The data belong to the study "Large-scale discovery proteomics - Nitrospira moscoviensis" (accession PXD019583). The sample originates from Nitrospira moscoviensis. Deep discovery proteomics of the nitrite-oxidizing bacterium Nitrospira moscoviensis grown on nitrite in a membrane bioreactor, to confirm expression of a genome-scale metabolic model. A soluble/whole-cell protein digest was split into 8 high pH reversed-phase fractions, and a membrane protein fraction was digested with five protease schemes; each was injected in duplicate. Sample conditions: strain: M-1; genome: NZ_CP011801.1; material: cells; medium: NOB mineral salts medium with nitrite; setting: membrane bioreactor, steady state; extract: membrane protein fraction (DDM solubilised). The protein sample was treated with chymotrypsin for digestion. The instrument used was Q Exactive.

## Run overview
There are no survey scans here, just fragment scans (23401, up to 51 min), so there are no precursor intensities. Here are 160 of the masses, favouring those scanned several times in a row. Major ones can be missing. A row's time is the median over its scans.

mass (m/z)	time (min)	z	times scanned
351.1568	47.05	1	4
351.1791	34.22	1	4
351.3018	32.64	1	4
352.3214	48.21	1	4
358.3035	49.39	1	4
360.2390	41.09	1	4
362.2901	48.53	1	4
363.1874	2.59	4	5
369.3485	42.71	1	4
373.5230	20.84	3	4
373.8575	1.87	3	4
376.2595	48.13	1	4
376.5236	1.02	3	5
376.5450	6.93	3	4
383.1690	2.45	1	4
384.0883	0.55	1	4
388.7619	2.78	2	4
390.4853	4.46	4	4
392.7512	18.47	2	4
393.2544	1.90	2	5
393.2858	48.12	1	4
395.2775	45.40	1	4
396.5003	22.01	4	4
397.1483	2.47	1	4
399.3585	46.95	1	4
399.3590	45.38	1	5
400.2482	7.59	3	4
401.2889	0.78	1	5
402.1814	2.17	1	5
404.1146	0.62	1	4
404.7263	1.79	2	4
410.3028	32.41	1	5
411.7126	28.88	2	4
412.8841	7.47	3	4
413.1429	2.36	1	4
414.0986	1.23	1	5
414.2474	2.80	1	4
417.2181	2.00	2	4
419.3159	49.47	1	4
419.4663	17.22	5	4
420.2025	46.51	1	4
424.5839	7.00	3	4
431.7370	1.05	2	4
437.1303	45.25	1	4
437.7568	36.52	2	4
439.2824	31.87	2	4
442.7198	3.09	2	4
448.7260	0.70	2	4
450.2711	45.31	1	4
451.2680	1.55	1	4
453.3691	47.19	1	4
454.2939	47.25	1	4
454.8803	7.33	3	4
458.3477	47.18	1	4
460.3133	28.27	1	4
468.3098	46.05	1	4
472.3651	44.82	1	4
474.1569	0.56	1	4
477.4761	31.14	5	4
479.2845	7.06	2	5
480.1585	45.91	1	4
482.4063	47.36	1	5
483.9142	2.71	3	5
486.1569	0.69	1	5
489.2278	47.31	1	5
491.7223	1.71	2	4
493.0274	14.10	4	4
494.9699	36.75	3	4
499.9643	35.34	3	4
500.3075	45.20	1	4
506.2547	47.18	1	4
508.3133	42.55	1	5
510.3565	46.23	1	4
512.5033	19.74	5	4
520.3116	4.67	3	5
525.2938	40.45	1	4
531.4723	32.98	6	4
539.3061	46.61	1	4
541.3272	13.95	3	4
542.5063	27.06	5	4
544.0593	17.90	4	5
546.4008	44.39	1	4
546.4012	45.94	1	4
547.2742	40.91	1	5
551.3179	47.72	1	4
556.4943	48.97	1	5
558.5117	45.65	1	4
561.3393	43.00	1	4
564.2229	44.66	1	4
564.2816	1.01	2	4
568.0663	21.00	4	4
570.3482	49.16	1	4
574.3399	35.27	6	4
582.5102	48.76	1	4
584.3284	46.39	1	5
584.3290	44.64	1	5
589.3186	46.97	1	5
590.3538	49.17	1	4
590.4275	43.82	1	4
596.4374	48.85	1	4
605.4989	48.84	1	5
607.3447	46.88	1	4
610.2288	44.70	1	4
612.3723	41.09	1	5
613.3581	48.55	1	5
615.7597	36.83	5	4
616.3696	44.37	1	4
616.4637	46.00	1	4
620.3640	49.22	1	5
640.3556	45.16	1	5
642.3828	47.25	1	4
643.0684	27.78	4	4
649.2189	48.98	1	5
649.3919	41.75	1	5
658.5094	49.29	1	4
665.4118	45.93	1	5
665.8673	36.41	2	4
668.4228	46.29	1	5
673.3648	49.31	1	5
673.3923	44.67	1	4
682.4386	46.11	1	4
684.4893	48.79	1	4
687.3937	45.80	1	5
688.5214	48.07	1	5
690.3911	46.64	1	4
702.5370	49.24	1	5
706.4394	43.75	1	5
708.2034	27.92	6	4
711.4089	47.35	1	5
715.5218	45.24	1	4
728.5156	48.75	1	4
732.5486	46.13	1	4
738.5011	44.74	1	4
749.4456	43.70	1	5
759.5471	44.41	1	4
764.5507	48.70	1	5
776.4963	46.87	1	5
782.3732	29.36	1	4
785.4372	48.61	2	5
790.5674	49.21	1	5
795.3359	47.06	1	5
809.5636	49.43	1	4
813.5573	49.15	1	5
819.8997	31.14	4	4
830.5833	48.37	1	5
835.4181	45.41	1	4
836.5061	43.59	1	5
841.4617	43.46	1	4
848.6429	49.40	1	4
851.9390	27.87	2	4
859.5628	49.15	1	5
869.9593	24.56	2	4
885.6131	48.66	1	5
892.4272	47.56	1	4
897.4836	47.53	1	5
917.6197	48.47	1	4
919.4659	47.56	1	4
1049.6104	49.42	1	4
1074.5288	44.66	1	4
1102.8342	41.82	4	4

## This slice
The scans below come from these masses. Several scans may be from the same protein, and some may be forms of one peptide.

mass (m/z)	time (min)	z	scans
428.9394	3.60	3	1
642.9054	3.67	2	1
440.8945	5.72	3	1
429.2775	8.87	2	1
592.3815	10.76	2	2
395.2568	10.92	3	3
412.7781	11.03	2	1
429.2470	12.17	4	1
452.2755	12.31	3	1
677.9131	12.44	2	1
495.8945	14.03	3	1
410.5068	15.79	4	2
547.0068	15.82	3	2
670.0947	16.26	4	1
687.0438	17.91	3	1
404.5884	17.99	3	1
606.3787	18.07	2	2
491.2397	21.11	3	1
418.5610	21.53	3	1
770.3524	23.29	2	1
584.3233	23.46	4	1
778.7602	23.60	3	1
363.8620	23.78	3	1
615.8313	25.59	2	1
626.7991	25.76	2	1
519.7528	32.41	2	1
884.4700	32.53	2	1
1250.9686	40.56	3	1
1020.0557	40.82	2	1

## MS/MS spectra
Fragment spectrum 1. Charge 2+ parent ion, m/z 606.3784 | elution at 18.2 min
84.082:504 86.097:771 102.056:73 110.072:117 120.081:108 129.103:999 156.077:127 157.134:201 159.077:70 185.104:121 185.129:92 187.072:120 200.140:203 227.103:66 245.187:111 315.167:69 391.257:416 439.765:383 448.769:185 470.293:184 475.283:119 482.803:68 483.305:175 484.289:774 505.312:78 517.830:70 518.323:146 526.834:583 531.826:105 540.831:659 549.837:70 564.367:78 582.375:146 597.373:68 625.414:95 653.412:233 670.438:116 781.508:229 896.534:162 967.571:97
Leading candidate: [Formyl]-RVAKVAKDAIL (confidence 75%)
Protein: Viral histone-like protein (hupB, A0A0K2GIF8), if the peptide is right
Fragment ions: 84.082 imm. K-NH3 | 86.097 imm. L/I | 157.134 internal-AI-CO | 159.077 internal-DA-CO | 185.104 b1 | 185.129 internal-AI | 187.072 internal-DA | 200.140 internal-AK | 245.187 y2 | 315.167 internal-AKD | 391.257 b7++ | 439.765 b8-H2O++ | 448.769 b8++ | 475.283 b9-H2O++ | 483.305 b4 | 484.289 b9++ | 531.826 b10-H2O++ | 540.831 b10++ | 564.367 b5-H2O | 582.375 b5 | 597.373 precursor-H2O++ | 625.414 a6 | 653.412 b6 | 781.508 b7 | 896.534 b8 | 967.571 b9

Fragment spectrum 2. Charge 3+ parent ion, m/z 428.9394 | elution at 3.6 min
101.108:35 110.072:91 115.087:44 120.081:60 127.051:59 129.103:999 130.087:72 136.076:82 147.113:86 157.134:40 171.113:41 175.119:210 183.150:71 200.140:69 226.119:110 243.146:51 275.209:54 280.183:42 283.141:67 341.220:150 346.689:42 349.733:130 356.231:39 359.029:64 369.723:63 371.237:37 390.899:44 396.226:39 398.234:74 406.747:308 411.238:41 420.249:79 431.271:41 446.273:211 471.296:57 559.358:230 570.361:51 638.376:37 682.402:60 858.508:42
Leading candidate: KVAKDAILGNKK (confidence 90%)
Protein: Viral histone-like protein (hupB, A0A0K2GIF8)
Fragment ions: 101.108 a1 | 129.103 y1-H2O | 130.087 y1-NH3 | 147.113 y1 | 275.209 y2 | 280.183 y5++ | 446.273 y4 | 559.358 y5 | 858.508 y8

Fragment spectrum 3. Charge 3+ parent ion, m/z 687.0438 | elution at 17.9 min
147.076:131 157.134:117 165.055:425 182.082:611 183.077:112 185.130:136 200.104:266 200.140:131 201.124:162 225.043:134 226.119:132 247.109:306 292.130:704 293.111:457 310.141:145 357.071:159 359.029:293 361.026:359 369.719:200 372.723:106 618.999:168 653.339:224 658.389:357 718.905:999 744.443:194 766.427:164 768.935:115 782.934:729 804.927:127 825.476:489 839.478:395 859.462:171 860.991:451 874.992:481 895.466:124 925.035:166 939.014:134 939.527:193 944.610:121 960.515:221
Leading candidate: ISKREAVQRVGPDQLAQY with an M+1 precursor (confidence 90%)
Protein: Pyruvate, phosphate dikinase (ppdK, A0A0K2GF53)
Fragment ions: 182.082 y1 | 201.124 b2 | 292.130 y2-H2O | 293.111 y2-NH3 | 310.141 y2 | 718.905 b13++ | 782.934 b14++ | 839.478 b15++ | 874.992 b16++

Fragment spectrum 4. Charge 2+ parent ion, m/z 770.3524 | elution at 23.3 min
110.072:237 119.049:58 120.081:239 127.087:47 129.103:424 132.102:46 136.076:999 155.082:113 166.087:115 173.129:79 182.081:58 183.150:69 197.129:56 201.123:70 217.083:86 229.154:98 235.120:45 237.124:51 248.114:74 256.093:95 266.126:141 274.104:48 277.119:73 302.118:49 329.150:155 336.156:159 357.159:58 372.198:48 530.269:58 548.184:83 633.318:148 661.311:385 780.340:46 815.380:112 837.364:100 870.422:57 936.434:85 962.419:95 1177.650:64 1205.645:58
Leading candidate: SGARASMPGM[Oxidation]MDTVL (confidence 85%)
Protein: Pyruvate, phosphate dikinase (ppdK, A0A0K2GF53)
Fragment ions: 132.102 y1 | 372.198 b4 | 530.269 b6 | 633.318 a7 | 661.311 b7 | 815.380 b9 | 962.419 b10

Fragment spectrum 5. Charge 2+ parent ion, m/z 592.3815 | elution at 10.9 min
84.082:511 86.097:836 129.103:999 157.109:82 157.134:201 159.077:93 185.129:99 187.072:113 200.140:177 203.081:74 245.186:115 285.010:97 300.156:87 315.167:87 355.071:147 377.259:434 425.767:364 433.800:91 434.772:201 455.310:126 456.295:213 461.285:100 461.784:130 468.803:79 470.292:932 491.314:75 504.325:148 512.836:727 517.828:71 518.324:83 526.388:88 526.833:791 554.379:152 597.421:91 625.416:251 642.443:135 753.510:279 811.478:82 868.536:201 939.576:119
Leading candidate: RVAKVAKDAIL (confidence 99%)
Protein: Viral histone-like protein (hupB, A0A0K2GIF8)
Fragment ions: 84.082 imm. K-NH3 | 86.097 imm. L/I | 157.134 internal-AI-CO | 159.077 internal-DA-CO | 185.129 internal-AI | 187.072 internal-DA | 200.140 internal-AK | 245.186 y2 | 300.156 internal-DAI | 315.167 internal-AKD | 377.259 b7++ | 425.767 b8-H2O++ | 434.772 b8++ | 455.310 b4 | 461.285 b9-H2O++ | 470.292 b9++ | 517.828 b10-H2O++ | 518.324 b10-NH3++ | 526.833 b10++ | 554.379 b5 | 597.421 a6 | 625.416 b6 | 753.510 b7 | 868.536 b8 | 939.576 b9

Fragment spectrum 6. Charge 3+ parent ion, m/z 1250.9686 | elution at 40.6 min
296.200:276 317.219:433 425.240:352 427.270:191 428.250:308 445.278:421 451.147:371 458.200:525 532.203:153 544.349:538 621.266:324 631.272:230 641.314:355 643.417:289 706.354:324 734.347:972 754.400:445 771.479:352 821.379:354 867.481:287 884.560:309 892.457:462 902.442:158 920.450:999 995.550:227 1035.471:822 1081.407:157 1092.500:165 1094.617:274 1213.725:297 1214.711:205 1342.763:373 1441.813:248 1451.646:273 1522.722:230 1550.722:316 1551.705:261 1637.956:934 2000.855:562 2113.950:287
Leading candidate: REGDYISVN[Deamidated]GSTGNVYDGDIPVVESEIIQVVQGKL (confidence 99%)
Protein: Pyruvate, phosphate dikinase (ppdK, A0A0K2GF53)
Fragment ions: 296.200 internal-PVV | 317.219 y3 | 425.240 internal-DIPV | 427.270 y4-H2O | 428.250 y4-NH3 | 445.278 y4 | 451.147 internal-YDGD | 458.200 b4 | 544.349 y5 | 621.266 b5 | 641.314 internal-PVVESE | 643.417 y6 | 706.354 a6 | 734.347 b6 | 771.479 y7 | 821.379 b7 | 884.560 y8 | 892.457 a8 | 902.442 b8-H2O | 920.450 b8 | 1035.471 b9 | 1092.500 b10 | 1213.725 y11 | 1342.763 y12 | 1441.813 y13 | 1451.646 b14 | 1522.722 a15 | 1550.722 b15 | 1637.956 y15 | 2000.855 b19 | 2113.950 b20

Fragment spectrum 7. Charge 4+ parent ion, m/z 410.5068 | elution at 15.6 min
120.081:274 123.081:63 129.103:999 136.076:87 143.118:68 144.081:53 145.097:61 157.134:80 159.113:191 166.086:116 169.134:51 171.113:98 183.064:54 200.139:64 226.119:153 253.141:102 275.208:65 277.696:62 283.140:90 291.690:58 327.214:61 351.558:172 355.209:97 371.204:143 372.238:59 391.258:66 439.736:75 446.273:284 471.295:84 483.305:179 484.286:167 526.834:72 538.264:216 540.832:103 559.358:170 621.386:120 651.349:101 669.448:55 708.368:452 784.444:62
Against scan 2, this peptide measures about 354.20 Da heavier. Shared peaks include scan 2's y2, y4 and y5.
Leading candidate: [Formyl]-RVAKVAKDAILGNKK (confidence 75%)
Protein: Viral histone-like protein (hupB, A0A0K2GIF8), if the peptide is right
Fragment ions: 129.103 y1-H2O | 275.208 y2 | 291.690 b5++ | 327.214 b6++ | 355.209 b3 | 391.258 b7++ | 446.273 y4 | 483.305 b4 | 484.286 b9++ | 540.832 b10++ | 559.358 y5

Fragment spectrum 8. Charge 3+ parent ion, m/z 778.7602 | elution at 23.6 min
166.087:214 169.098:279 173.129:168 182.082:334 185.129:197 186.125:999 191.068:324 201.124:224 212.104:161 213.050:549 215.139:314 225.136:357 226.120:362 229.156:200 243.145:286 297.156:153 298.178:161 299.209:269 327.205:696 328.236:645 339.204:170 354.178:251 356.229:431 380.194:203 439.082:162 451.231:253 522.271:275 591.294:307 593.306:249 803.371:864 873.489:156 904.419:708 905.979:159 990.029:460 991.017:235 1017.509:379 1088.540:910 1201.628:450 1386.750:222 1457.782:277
Leading candidate: GKGLPAGPGAAAGKIALTPDRAVDM (confidence 99%)
Protein: Pyruvate, phosphate dikinase (ppdK, A0A0K2GF53)
Fragment ions: 169.098 b2-NH3 | 185.129 internal-IA | 186.125 b2 | 212.104 internal-GPG | 215.139 internal-LT | 225.136 b3-H2O | 226.120 b3-NH3 | 243.145 b3 | 297.156 internal-PGAA | 299.209 internal-KGL | 328.236 a4 | 339.204 b4-NH3 | 356.229 b4 | 380.194 internal-PAGPG | 451.231 internal-PAGPGA | 591.294 y5 | 803.371 y7 | 904.419 y8 | 905.979 y19++ | 990.029 y21++ | 1017.509 y9 | 1088.540 y10 | 1201.628 y11 | 1386.750 y13 | 1457.782 y14

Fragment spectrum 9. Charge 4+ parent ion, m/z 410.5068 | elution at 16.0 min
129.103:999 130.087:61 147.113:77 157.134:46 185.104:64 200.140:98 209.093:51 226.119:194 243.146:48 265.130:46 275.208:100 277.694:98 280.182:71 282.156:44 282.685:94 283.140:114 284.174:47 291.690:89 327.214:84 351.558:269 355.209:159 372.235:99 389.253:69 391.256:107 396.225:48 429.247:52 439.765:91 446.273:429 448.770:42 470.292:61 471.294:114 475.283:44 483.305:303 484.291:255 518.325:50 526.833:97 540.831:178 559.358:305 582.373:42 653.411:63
Compared with scan 2, this peptide measures about 354.20 Da heavier. Shared peaks include that scan's y1, y2, y4, y5 and y5++.
Leading candidate: [Formyl]-RVAKVAKDAILGNKK (confidence 85%)
Protein: Viral histone-like protein (hupB, A0A0K2GIF8)
Fragment ions: 129.103 y1-H2O | 130.087 y1-NH3 | 147.113 y1 | 185.104 b1 | 200.140 internal-AK | 243.146 internal-NK | 275.208 y2 | 280.182 y5++ | 282.685 b5-H2O++ | 284.174 b2 | 291.690 b5++ | 355.209 b3 | 389.253 y3 | 391.256 b7++ | 429.247 y4-NH3 | 439.765 b8-H2O++ | 446.273 y4 | 448.770 b8++ | 475.283 b9-H2O++ | 483.305 b4 | 484.291 b9++ | 540.831 b10++ | 559.358 y5 | 582.373 b5 | 653.411 b6

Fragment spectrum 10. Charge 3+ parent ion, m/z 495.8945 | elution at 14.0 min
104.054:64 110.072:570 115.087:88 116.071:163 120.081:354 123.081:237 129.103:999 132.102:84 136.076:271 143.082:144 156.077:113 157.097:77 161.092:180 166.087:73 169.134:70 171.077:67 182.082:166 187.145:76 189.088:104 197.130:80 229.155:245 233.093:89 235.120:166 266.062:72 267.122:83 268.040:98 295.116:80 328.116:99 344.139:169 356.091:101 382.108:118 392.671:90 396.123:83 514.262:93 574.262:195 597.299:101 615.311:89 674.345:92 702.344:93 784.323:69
Leading candidate: VREETSPDDIHGM (confidence 90%)
Protein: Pyruvate, phosphate dikinase (ppdK, A0A0K2GF53)
Fragment ions: 104.054 imm. M | 110.072 imm. H | 328.116 internal-PDD | 344.139 y3 | 392.671 y7++ | 514.262 b4 | 597.299 b5-H2O | 615.311 b5 | 674.345 a6 | 702.344 b6 | 784.323 y7

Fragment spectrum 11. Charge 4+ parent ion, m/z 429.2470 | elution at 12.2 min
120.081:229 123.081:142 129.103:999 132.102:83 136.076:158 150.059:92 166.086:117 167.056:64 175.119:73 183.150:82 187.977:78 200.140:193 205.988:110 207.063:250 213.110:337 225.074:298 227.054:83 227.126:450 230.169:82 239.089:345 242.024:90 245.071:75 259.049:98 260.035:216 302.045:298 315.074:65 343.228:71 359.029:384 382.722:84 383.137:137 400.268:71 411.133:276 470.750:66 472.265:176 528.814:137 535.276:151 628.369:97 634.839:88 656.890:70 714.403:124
Leading candidate: TGKDGAKLEEQRRLL (confidence 90%)
Protein: Pyruvate, phosphate dikinase (ppdK, A0A0K2GF53)
Fragment ions: 132.102 y1 | 343.228 y5++ | 472.265 y7++ | 528.814 y8++ | 656.890 y11++ | 714.403 y12++

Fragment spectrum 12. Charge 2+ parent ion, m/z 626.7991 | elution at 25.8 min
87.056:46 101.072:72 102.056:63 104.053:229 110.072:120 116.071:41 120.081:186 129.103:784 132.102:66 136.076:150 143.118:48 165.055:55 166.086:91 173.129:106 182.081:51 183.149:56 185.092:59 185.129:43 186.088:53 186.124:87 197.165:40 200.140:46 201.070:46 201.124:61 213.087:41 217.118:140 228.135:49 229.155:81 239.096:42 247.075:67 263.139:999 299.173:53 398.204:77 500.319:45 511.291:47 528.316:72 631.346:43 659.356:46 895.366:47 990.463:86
Leading candidate: KTANIMDTDPF (confidence 90%)
Protein: Pyruvate, phosphate dikinase (ppdK, A0A0K2GF53)
Fragment ions: 87.056 imm. N | 104.053 imm. M | 120.081 imm. F | 166.086 y1 | 185.092 internal-DP-CO | 186.088 internal-AN | 200.140 internal-NI-CO | 213.087 internal-DP | 228.135 internal-NI | 247.075 internal-MD | 263.139 y2 | 299.173 internal-ANI | 398.204 b4-NH3 | 500.319 a5 | 511.291 b5-NH3 | 528.316 b5 | 659.356 b6 | 990.463 b9

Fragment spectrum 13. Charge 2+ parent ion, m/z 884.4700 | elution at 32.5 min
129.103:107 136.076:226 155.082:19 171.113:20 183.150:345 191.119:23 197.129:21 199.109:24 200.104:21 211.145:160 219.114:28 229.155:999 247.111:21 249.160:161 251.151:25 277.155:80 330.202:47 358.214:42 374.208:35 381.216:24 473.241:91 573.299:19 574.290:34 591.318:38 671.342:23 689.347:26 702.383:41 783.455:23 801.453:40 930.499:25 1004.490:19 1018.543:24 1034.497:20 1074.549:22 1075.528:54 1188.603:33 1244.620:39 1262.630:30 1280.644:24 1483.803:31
Leading candidate: LYPIFDTKVESGSTPL with an M+1 precursor (confidence 90%)
Protein: Pyruvate, phosphate dikinase (ppdK, A0A0K2GF53)
Fragment ions: 136.076 imm. Y | 171.113 internal-TP-CO | 199.109 internal-TP | 211.145 y2-H2O | 229.155 y2 | 249.160 a2 | 277.155 b2 | 330.202 y3 | 358.214 internal-PIF | 374.208 b3 | 473.241 internal-PIFD | 574.290 internal-PIFDT | 702.383 internal-PIFDTK | 1018.543 y10 | 1262.630 y12-H2O | 1280.644 y12

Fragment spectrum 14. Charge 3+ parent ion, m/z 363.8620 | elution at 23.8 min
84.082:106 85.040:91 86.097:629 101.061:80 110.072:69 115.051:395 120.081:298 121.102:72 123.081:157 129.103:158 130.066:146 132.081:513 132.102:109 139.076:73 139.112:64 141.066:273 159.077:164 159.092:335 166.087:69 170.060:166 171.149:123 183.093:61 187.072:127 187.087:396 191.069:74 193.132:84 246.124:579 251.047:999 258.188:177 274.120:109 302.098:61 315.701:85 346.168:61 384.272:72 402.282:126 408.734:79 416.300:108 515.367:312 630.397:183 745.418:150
Leading candidate: SWADDVRKL (confidence 99%)
Protein: Pyruvate, phosphate dikinase (ppdK, A0A0K2GF53)
Fragment ions: 84.082 imm. K-NH3 | 86.097 imm. L/I | 132.102 y1 | 159.092 imm. W | 246.124 a2 | 258.188 y4++ | 274.120 b2 | 302.098 internal-ADD | 315.701 y5++ | 384.272 internal-VRK | 408.734 y7++ | 416.300 y3 | 515.367 y4 | 630.397 y5 | 745.418 y6

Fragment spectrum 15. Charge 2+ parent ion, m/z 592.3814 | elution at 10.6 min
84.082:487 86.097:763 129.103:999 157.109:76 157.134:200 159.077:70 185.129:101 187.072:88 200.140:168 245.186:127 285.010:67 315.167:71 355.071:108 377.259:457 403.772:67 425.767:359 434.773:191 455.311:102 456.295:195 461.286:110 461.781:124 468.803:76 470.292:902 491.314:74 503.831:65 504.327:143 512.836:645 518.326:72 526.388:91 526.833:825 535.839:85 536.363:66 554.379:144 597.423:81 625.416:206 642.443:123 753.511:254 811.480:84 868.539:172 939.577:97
The same precursor as scan 5 and at about the same time. Shared peaks include that scan's b7, b7++, b8, b8++, b9, b9++, b10++ and y2.
Leading candidate: RVAKVAKDAIL (confidence 99%)
Protein: Viral histone-like protein (hupB, A0A0K2GIF8)
Fragment ions: 84.082 imm. K-NH3 | 86.097 imm. L/I | 157.134 internal-AI-CO | 159.077 internal-DA-CO | 185.129 internal-AI | 187.072 internal-DA | 200.140 internal-AK | 245.186 y2 | 315.167 internal-AKD | 377.259 b7++ | 425.767 b8-H2O++ | 434.773 b8++ | 455.311 b4 | 461.286 b9-H2O++ | 461.781 b9-NH3++ | 470.292 b9++ | 518.326 b10-NH3++ | 526.388 a5 | 526.833 b10++ | 536.363 b5-H2O | 554.379 b5 | 597.423 a6 | 625.416 b6 | 753.511 b7 | 868.539 b8 | 939.577 b9

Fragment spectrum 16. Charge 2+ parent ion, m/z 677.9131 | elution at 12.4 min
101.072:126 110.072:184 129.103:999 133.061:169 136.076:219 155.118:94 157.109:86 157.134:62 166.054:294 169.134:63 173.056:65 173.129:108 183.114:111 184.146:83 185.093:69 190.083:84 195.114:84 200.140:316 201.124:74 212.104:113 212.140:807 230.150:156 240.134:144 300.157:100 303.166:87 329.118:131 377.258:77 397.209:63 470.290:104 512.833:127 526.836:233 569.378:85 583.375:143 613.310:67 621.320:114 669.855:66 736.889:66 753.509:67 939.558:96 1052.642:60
Relative to scan 5, this peptide measures about 171.06 Da heavier. Recurring here: that scan's b7, b7++, b9++ and b10++.
Leading candidate: RVAKVAKDAILGN (confidence 90%)
Protein: Viral histone-like protein (hupB, A0A0K2GIF8)
Fragment ions: 133.061 y1 | 173.056 y2-NH3 | 190.083 y2 | 303.166 y3 | 377.258 b7++ | 470.290 b9++ | 526.836 b10++ | 583.375 b11++ | 753.509 b7

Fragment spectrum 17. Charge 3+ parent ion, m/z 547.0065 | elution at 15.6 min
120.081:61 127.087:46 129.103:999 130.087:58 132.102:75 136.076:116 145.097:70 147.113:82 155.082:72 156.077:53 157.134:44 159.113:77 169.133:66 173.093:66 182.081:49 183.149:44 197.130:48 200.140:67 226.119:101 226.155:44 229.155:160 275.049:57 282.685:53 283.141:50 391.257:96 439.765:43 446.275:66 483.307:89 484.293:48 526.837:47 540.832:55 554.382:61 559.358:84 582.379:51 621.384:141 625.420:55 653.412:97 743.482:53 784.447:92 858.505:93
The same neutral mass as scan 9, at another charge and at about the same time. Shared peaks include scan 9's b5, b6, b7++, b9++, b10++, y1, y4 and y5.
Leading candidate: [Formyl]-RVAKVAKDAILGNKK (confidence 60%); or RVAK[Formyl]VAKDAILGNKK (confidence 10%)
Protein: Viral histone-like protein (hupB, A0A0K2GIF8), if the peptide is right
Fragment ions (first sequence): 129.103 y1-H2O | 130.087 y1-NH3 | 147.113 y1 | 282.685 b5-H2O++ | 391.257 b7++ | 439.765 b8-H2O++ | 446.275 y4 | 483.307 b4 | 484.293 b9++ | 540.832 b10++ | 554.382 a5 | 559.358 y5 | 582.379 b5 | 625.420 a6 | 653.412 b6 | 743.482 y7 | 858.505 y8

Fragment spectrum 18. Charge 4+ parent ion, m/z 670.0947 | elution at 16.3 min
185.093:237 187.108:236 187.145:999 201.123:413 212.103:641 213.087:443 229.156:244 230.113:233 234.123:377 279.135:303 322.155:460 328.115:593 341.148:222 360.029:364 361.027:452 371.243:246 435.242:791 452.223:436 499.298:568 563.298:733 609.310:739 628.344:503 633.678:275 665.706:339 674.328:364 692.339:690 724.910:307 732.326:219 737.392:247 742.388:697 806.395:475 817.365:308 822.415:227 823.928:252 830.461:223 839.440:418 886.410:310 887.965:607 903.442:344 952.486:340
Leading candidate: KSLVKEETKKEFPDDPNEQLRM[Oxidation] (confidence 90%)
Protein: Pyruvate, phosphate dikinase (ppdK, A0A0K2GF53)
Fragment ions: 322.155 y2 | 328.115 internal-PDD | 341.148 internal-PNE | 371.243 y3-CH4SO | 435.242 y3 | 452.223 y7++ | 499.298 y4-CH4SO | 563.298 y4 | 628.344 y5-CH4SO | 674.328 y5-H2O | 692.339 y5 | 742.388 y6-CH4SO | 806.395 y6 | 830.461 b14++ | 839.440 y7-CH4SO | 886.410 y7-NH3 | 887.965 b15++ | 903.442 y7

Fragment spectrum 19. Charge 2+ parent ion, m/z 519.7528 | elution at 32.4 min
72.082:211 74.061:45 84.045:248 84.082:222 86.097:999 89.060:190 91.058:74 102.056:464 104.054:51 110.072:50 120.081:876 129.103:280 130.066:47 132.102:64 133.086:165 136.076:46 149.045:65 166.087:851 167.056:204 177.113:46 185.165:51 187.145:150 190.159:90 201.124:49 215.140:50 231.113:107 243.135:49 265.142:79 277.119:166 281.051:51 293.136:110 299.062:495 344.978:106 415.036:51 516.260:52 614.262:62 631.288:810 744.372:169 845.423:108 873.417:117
Leading candidate: RDMLDLEF (confidence 90%)
Protein: Pyruvate, phosphate dikinase (ppdK, A0A0K2GF53)
Fragment ions: 84.045 imm. E-H2O | 86.097 imm. L/I | 102.056 imm. E | 104.054 imm. M | 120.081 imm. F | 166.087 y1 | 215.140 internal-LE-CO | 243.135 internal-LE | 277.119 y2-H2O | 516.260 b4 | 614.262 b5-NH3 | 631.288 b5 | 744.372 b6 | 845.423 a7 | 873.417 b7

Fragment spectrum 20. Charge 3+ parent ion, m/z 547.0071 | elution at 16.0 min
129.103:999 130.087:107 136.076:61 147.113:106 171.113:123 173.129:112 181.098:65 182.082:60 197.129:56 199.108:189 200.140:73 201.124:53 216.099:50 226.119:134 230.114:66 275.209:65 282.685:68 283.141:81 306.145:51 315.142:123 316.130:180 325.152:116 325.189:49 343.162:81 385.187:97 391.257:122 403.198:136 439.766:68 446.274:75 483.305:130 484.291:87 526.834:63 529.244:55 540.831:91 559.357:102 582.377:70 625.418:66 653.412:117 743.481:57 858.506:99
The same neutral mass as scan 9, in a different charge state and at about the same time. The peaks in common include that scan's b6, b7++, b9++, b10++, y1, y2, y4 and y5.
Leading candidate: [Formyl]-RVAKVAKDAILGNKK (confidence 70%); or RVAK[Formyl]VAKDAILGNKK (confidence 10%)
Protein: Viral histone-like protein (hupB, A0A0K2GIF8), if the peptide is right
Fragment ions (first sequence): 129.103 y1-H2O | 130.087 y1-NH3 | 147.113 y1 | 275.209 y2 | 282.685 b5-H2O++ | 391.257 b7++ | 439.766 b8-H2O++ | 446.274 y4 | 483.305 b4 | 484.291 b9++ | 540.831 b10++ | 559.357 y5 | 582.377 b5 | 625.418 a6 | 653.412 b6 | 743.481 y7 | 858.506 y8

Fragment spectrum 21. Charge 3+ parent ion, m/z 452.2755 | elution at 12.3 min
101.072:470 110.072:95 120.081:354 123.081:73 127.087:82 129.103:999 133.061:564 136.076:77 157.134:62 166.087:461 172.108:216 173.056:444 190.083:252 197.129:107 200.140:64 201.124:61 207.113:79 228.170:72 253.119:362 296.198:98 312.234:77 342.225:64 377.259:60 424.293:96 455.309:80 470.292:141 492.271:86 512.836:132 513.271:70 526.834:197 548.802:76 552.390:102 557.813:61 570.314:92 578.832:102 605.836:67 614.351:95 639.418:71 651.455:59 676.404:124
Same neutral mass as scan 16, at another charge and at about the same time. Recurring here: scan 16's b7++, b9++, b10++, y1 and y2.
Leading candidate: RVAKVAKDAILGN (confidence 90%)
Protein: Viral histone-like protein (hupB, A0A0K2GIF8)
Fragment ions: 133.061 y1 | 173.056 y2-NH3 | 190.083 y2 | 377.259 b7++ | 455.309 b4 | 470.292 b9++ | 526.834 b10++

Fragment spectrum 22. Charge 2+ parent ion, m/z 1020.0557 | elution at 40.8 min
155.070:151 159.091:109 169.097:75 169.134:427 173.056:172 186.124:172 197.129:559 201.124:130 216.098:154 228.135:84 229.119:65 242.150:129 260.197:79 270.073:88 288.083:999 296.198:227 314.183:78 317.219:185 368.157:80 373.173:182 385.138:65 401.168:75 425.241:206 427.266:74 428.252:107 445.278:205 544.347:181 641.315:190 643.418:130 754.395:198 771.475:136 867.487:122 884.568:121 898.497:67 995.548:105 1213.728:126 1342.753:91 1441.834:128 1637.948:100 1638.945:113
Leading candidate: DGDIPVVESEIIQVVQGKL with an M+1 precursor (confidence 90%)
Protein: Pyruvate, phosphate dikinase (ppdK, A0A0K2GF53)
Fragment ions: 169.134 internal-PV-CO | 173.056 b2 | 186.124 internal-GK | 197.129 internal-PV | 201.124 internal-DI-CO | 228.135 internal-QV | 229.119 internal-DI | 242.150 internal-IQ | 260.197 y2 | 270.073 b3-H2O | 288.083 b3 | 296.198 internal-PVV | 314.183 internal-QGK | 317.219 y3 | 373.173 a4 | 401.168 b4 | 425.241 internal-DIPV | 427.266 y4-H2O | 428.252 y4-NH3 | 445.278 y4 | 544.347 y5 | 641.315 internal-PVVESE | 643.418 y6 | 771.475 y7 | 884.568 y8 | 1213.728 y11 | 1342.753 y12 | 1441.834 y13 | 1637.948 y15 | 1638.945 y15 isotope

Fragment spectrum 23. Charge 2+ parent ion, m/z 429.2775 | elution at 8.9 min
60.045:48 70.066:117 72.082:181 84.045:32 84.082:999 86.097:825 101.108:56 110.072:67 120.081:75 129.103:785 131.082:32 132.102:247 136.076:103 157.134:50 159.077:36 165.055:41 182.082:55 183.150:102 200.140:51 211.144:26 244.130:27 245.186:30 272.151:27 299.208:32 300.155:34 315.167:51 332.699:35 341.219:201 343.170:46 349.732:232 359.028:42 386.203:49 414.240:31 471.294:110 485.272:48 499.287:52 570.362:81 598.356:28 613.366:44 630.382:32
Compared with scan 15, this peptide measures about 326.21 Da lighter. Shared peaks include scan 15's y2. Moved by the same mass: scan 15's b6 to 299.208 (b3 here), b9 to 613.366 (b6 here).
Leading candidate: KVAKDAIL (confidence 65%)
Protein: Viral histone-like protein (hupB, A0A0K2GIF8), if the peptide is right
Fragment ions: 72.082 imm. V | 84.082 imm. K-NH3 | 86.097 imm. L/I | 101.108 a1 | 132.102 y1 | 211.144 b2-NH3 | 245.186 y2 | 299.208 b3 | 300.155 internal-DAI | 315.167 internal-AKD | 386.203 internal-AKDA | 613.366 b6 | 630.382 y6

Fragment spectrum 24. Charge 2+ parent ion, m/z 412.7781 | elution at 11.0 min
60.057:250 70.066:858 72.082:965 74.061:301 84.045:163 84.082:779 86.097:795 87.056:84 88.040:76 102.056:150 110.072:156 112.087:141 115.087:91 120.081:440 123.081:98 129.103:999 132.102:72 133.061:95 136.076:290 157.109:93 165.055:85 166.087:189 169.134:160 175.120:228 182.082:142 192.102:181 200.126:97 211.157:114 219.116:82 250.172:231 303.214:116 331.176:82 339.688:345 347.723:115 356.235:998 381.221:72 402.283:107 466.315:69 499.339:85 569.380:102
Leading candidate: unidentified

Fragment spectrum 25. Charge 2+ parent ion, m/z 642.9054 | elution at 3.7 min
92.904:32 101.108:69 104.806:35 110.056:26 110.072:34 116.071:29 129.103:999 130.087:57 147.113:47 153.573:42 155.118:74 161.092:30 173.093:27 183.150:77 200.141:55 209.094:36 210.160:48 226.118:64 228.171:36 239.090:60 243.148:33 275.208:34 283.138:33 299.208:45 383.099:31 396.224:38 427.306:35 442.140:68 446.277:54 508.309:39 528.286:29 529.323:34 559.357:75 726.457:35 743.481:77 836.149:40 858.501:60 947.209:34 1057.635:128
Same neutral mass as scan 2, in a different charge state and at about the same time. Shared peaks include that scan's y1, y2, y4, y5 and y8.
Leading candidate: KVAKDAILGNKK (confidence 99%)
Protein: Viral histone-like protein (hupB, A0A0K2GIF8)
Fragment ions: 101.108 a1 | 129.103 y1-H2O | 130.087 y1-NH3 | 147.113 y1 | 210.160 b2-H2O | 228.171 b2 | 275.208 y2 | 299.208 b3 | 427.306 b4 | 446.277 y4 | 529.323 y10++ | 559.357 y5 | 726.457 b7 | 743.481 y7 | 858.501 y8 | 1057.635 y10

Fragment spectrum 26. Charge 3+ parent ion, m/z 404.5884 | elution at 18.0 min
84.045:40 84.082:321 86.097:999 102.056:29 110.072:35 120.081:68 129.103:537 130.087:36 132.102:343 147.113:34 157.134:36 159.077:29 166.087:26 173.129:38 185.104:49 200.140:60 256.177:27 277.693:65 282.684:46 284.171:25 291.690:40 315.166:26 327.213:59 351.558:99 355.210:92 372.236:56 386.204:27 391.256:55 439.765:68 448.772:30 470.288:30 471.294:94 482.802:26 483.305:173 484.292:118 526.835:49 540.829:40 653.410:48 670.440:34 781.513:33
Compared with scan 5, this peptide measures about 27.99 Da heavier. Shifted by that mass, divided by the ion's charge: scan 5's b4 to 483.305, b6 to 653.410, b7 to 781.513, b7++ to 391.256, b8++ to 448.772.
Leading candidate: [Formyl]-RVAKVAKDAIL (confidence 85%)
Protein: Viral histone-like protein (hupB, A0A0K2GIF8)
Fragment ions: 84.082 imm. K-NH3 | 86.097 imm. L/I | 132.102 y1 | 185.104 b1 | 200.140 internal-AK | 256.177 a2 | 282.684 b5-H2O++ | 284.171 b2 | 291.690 b5++ | 315.166 internal-AKD | 355.210 b3 | 386.204 internal-AKDA | 391.256 b7++ | 439.765 b8-H2O++ | 448.772 b8++ | 483.305 b4 | 484.292 b9++ | 540.829 b10++ | 653.410 b6 | 781.513 b7

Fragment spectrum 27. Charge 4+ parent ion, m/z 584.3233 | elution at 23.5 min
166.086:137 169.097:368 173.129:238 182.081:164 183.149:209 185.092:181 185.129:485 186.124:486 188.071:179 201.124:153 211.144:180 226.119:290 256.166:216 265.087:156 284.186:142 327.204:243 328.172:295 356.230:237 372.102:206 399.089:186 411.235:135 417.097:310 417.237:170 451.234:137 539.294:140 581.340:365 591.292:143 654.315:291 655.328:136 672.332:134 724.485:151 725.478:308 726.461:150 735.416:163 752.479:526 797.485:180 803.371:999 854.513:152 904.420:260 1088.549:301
The same neutral mass as scan 8, at another charge and at about the same time. Recurring here: that scan's b2, b4, y5, y7, y8 and y10.
Leading candidate: GKGLPAGPGAAAGKIALTPDRAVDM (confidence 90%)
Protein: Pyruvate, phosphate dikinase (ppdK, A0A0K2GF53)
Fragment ions: 169.097 b2-NH3 | 186.124 b2 | 226.119 b3-NH3 | 265.087 y2 | 356.230 b4 | 451.234 internal-PAGPGA | 539.294 internal-PDRAV | 581.340 b7 | 591.292 y5 | 735.416 b9 | 803.371 y7 | 904.420 y8 | 1088.549 y10

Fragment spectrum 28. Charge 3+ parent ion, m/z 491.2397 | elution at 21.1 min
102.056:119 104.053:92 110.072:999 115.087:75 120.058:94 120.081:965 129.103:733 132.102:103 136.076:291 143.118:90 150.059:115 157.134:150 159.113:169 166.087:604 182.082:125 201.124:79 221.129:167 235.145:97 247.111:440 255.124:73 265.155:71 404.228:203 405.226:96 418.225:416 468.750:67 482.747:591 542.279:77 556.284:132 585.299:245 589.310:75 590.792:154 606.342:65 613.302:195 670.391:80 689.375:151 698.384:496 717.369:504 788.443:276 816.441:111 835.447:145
Leading candidate: ARVEELHEFNPM (confidence 99%)
Protein: Pyruvate, phosphate dikinase (ppdK, A0A0K2GF53)
Fragment ions: 102.056 imm. E | 104.053 imm. M | 110.072 imm. H | 120.081 imm. F | 150.059 y1 | 247.111 y2 | 418.225 b7++ | 482.747 b8++ | 556.284 b9++ | 585.299 b5 | 613.302 b10++ | 670.391 a6 | 698.384 b6 | 835.447 b7

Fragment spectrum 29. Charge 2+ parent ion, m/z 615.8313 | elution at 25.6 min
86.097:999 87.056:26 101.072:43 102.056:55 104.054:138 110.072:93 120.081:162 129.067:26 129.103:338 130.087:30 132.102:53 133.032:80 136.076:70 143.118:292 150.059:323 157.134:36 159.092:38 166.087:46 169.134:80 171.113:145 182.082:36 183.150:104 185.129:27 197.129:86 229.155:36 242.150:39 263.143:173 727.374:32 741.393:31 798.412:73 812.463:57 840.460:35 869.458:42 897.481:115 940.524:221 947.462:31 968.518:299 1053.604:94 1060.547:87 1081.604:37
Leading candidate: AVLDREGVGALM (confidence 99%)
Protein: Pyruvate, phosphate dikinase (ppdK, A0A0K2GF53)
Fragment ions: 86.097 imm. L/I | 101.072 internal-GA-CO | 102.056 imm. E | 104.054 imm. M | 129.067 internal-GA | 143.118 a2 | 150.059 y1 | 157.134 internal-AL-CO | 171.113 b2 | 185.129 internal-AL | 242.150 internal-GAL | 263.143 y2 | 741.393 b7 | 812.463 a8 | 840.460 b8 | 897.481 b9 | 940.524 a10 | 947.462 y9 | 968.518 b10 | 1053.604 a11 | 1060.547 y10 | 1081.604 b11

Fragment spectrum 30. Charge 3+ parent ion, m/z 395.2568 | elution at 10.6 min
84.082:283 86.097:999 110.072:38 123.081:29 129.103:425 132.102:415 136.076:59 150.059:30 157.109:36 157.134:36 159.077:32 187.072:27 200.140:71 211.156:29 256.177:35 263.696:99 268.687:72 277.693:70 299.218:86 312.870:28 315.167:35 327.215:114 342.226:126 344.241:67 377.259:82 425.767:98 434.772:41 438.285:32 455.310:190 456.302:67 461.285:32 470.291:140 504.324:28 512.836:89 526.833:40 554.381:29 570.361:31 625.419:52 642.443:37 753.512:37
Same neutral mass as scan 5, at another charge and at about the same time. Shared peaks include that scan's b4, b5, b6, b7, b7++, b8++, b9++ and b10++.
Leading candidate: RVAKVAKDAIL (confidence 99%)
Protein: Viral histone-like protein (hupB, A0A0K2GIF8)
Fragment ions: 84.082 imm. K-NH3 | 86.097 imm. L/I | 132.102 y1 | 159.077 internal-DA-CO | 187.072 internal-DA | 200.140 internal-AK | 256.177 b2 | 268.687 b5-H2O++ | 277.693 b5++ | 299.218 a3 | 315.167 internal-AKD | 327.215 b3 | 377.259 b7++ | 425.767 b8-H2O++ | 434.772 b8++ | 438.285 b4-NH3 | 455.310 b4 | 461.285 b9-H2O++ | 470.291 b9++ | 526.833 b10++ | 554.381 b5 | 625.419 b6 | 753.512 b7

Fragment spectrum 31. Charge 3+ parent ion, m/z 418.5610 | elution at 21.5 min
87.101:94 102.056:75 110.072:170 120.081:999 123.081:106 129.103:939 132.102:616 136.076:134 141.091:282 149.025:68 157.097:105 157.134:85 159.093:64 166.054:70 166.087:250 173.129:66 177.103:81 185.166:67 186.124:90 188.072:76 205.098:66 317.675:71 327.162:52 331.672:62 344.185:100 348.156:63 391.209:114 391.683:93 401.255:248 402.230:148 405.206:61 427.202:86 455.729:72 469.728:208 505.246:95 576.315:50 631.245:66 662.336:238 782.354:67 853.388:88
Leading candidate: GVPRDHFEAIL (confidence 99%)
Protein: Pyruvate, phosphate dikinase (ppdK, A0A0K2GF53)
Fragment ions: 102.056 imm. E | 110.072 imm. H | 120.081 imm. F | 129.103 a2 | 132.102 y1 | 157.097 b2 | 331.672 b6++ | 348.156 internal-FEA | 405.206 b7++ | 469.728 b8++ | 505.246 b9++ | 662.336 b6 | 782.354 internal-PRDHFE

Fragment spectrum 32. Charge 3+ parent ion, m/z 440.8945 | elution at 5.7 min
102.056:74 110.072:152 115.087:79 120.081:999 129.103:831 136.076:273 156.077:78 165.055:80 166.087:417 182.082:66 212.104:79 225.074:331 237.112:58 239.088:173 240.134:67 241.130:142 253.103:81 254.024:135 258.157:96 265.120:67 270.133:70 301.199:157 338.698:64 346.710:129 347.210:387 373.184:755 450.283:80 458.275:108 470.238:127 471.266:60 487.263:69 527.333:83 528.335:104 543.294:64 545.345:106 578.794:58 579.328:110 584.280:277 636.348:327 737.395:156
Leading candidate: TRDPNTGERKF (confidence 99%)
Protein: Pyruvate, phosphate dikinase (ppdK, A0A0K2GF53)
Fragment ions: 102.056 imm. E | 120.081 imm. F | 166.087 y1 | 212.104 internal-PN | 241.130 b2-NH3 | 258.157 b2 | 373.184 b3 | 450.283 y3 | 470.238 b4 | 471.266 internal-GERK | 579.328 y4 | 584.280 b5 | 636.348 y5 | 737.395 y6

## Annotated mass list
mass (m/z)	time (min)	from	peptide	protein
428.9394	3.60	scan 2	KVAKDAILGNKK	hupB
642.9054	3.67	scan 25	KVAKDAILGNKK	hupB
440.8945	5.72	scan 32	TRDPNTGERKF	ppdK
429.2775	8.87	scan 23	KVAKDAIL (uncertain)	hupB, if the peptide is right
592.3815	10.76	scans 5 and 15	RVAKVAKDAIL	hupB
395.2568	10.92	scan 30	RVAKVAKDAIL	hupB
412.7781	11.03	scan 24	no label	-
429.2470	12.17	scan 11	TGKDGAKLEEQRRLL	ppdK
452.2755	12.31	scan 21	RVAKVAKDAILGN	hupB
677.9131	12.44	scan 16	RVAKVAKDAILGN	hupB
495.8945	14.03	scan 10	VREETSPDDIHGM	ppdK
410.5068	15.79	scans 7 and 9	[Formyl]-RVAKVAKDAILGNKK	hupB
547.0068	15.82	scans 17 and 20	[Formyl]-RVAKVAKDAILGNKK (uncertain)	hupB, if the peptide is right
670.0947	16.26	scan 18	KSLVKEETKKEFPDDPNEQLRM[Oxidation]	ppdK
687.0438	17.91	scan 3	ISKREAVQRVGPDQLAQY with an M+1 precursor	ppdK
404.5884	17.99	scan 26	[Formyl]-RVAKVAKDAIL	hupB
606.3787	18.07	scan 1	[Formyl]-RVAKVAKDAIL (uncertain)	hupB, if the peptide is right
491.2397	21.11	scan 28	ARVEELHEFNPM	ppdK
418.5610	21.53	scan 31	GVPRDHFEAIL	ppdK
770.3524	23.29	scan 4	SGARASMPGM[Oxidation]MDTVL	ppdK
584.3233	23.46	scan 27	GKGLPAGPGAAAGKIALTPDRAVDM	ppdK
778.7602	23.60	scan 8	GKGLPAGPGAAAGKIALTPDRAVDM	ppdK
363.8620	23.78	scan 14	SWADDVRKL	ppdK
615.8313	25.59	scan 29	AVLDREGVGALM	ppdK
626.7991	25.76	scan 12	KTANIMDTDPF	ppdK
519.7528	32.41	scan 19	RDMLDLEF	ppdK
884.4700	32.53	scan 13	LYPIFDTKVESGSTPL with an M+1 precursor	ppdK
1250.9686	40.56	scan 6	REGDYISVN[Deamidated]GSTGNVYDGDIPVVESEIIQVVQGKL	ppdK
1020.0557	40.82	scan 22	DGDIPVVESEIIQVVQGKL with an M+1 precursor	ppdK

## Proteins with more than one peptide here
- Scans 2, 5, 9, 15, 16, 21, 25, 26 and 30: 4 peptides of Viral histone-like protein (hupB, A0A0K2GIF8). These scans cover residues 82-96 of its 96 residues. Scans 1, 7, 17, 20 and 23 may belong here too.
- Scans 3, 4, 6, 8, 10, 11, 12, 13, 14, 18, 19, 22, 27, 28, 29, 31 and 32: 16 peptides of Pyruvate, phosphate dikinase (ppdK, A0A0K2GF53). These scans cover residues 98-112, 151-161, 189-210, 262-272, 321-328, 363-421, 431-443, 494-528, 544-552, 661-687 and 815-837 of its 935 residues.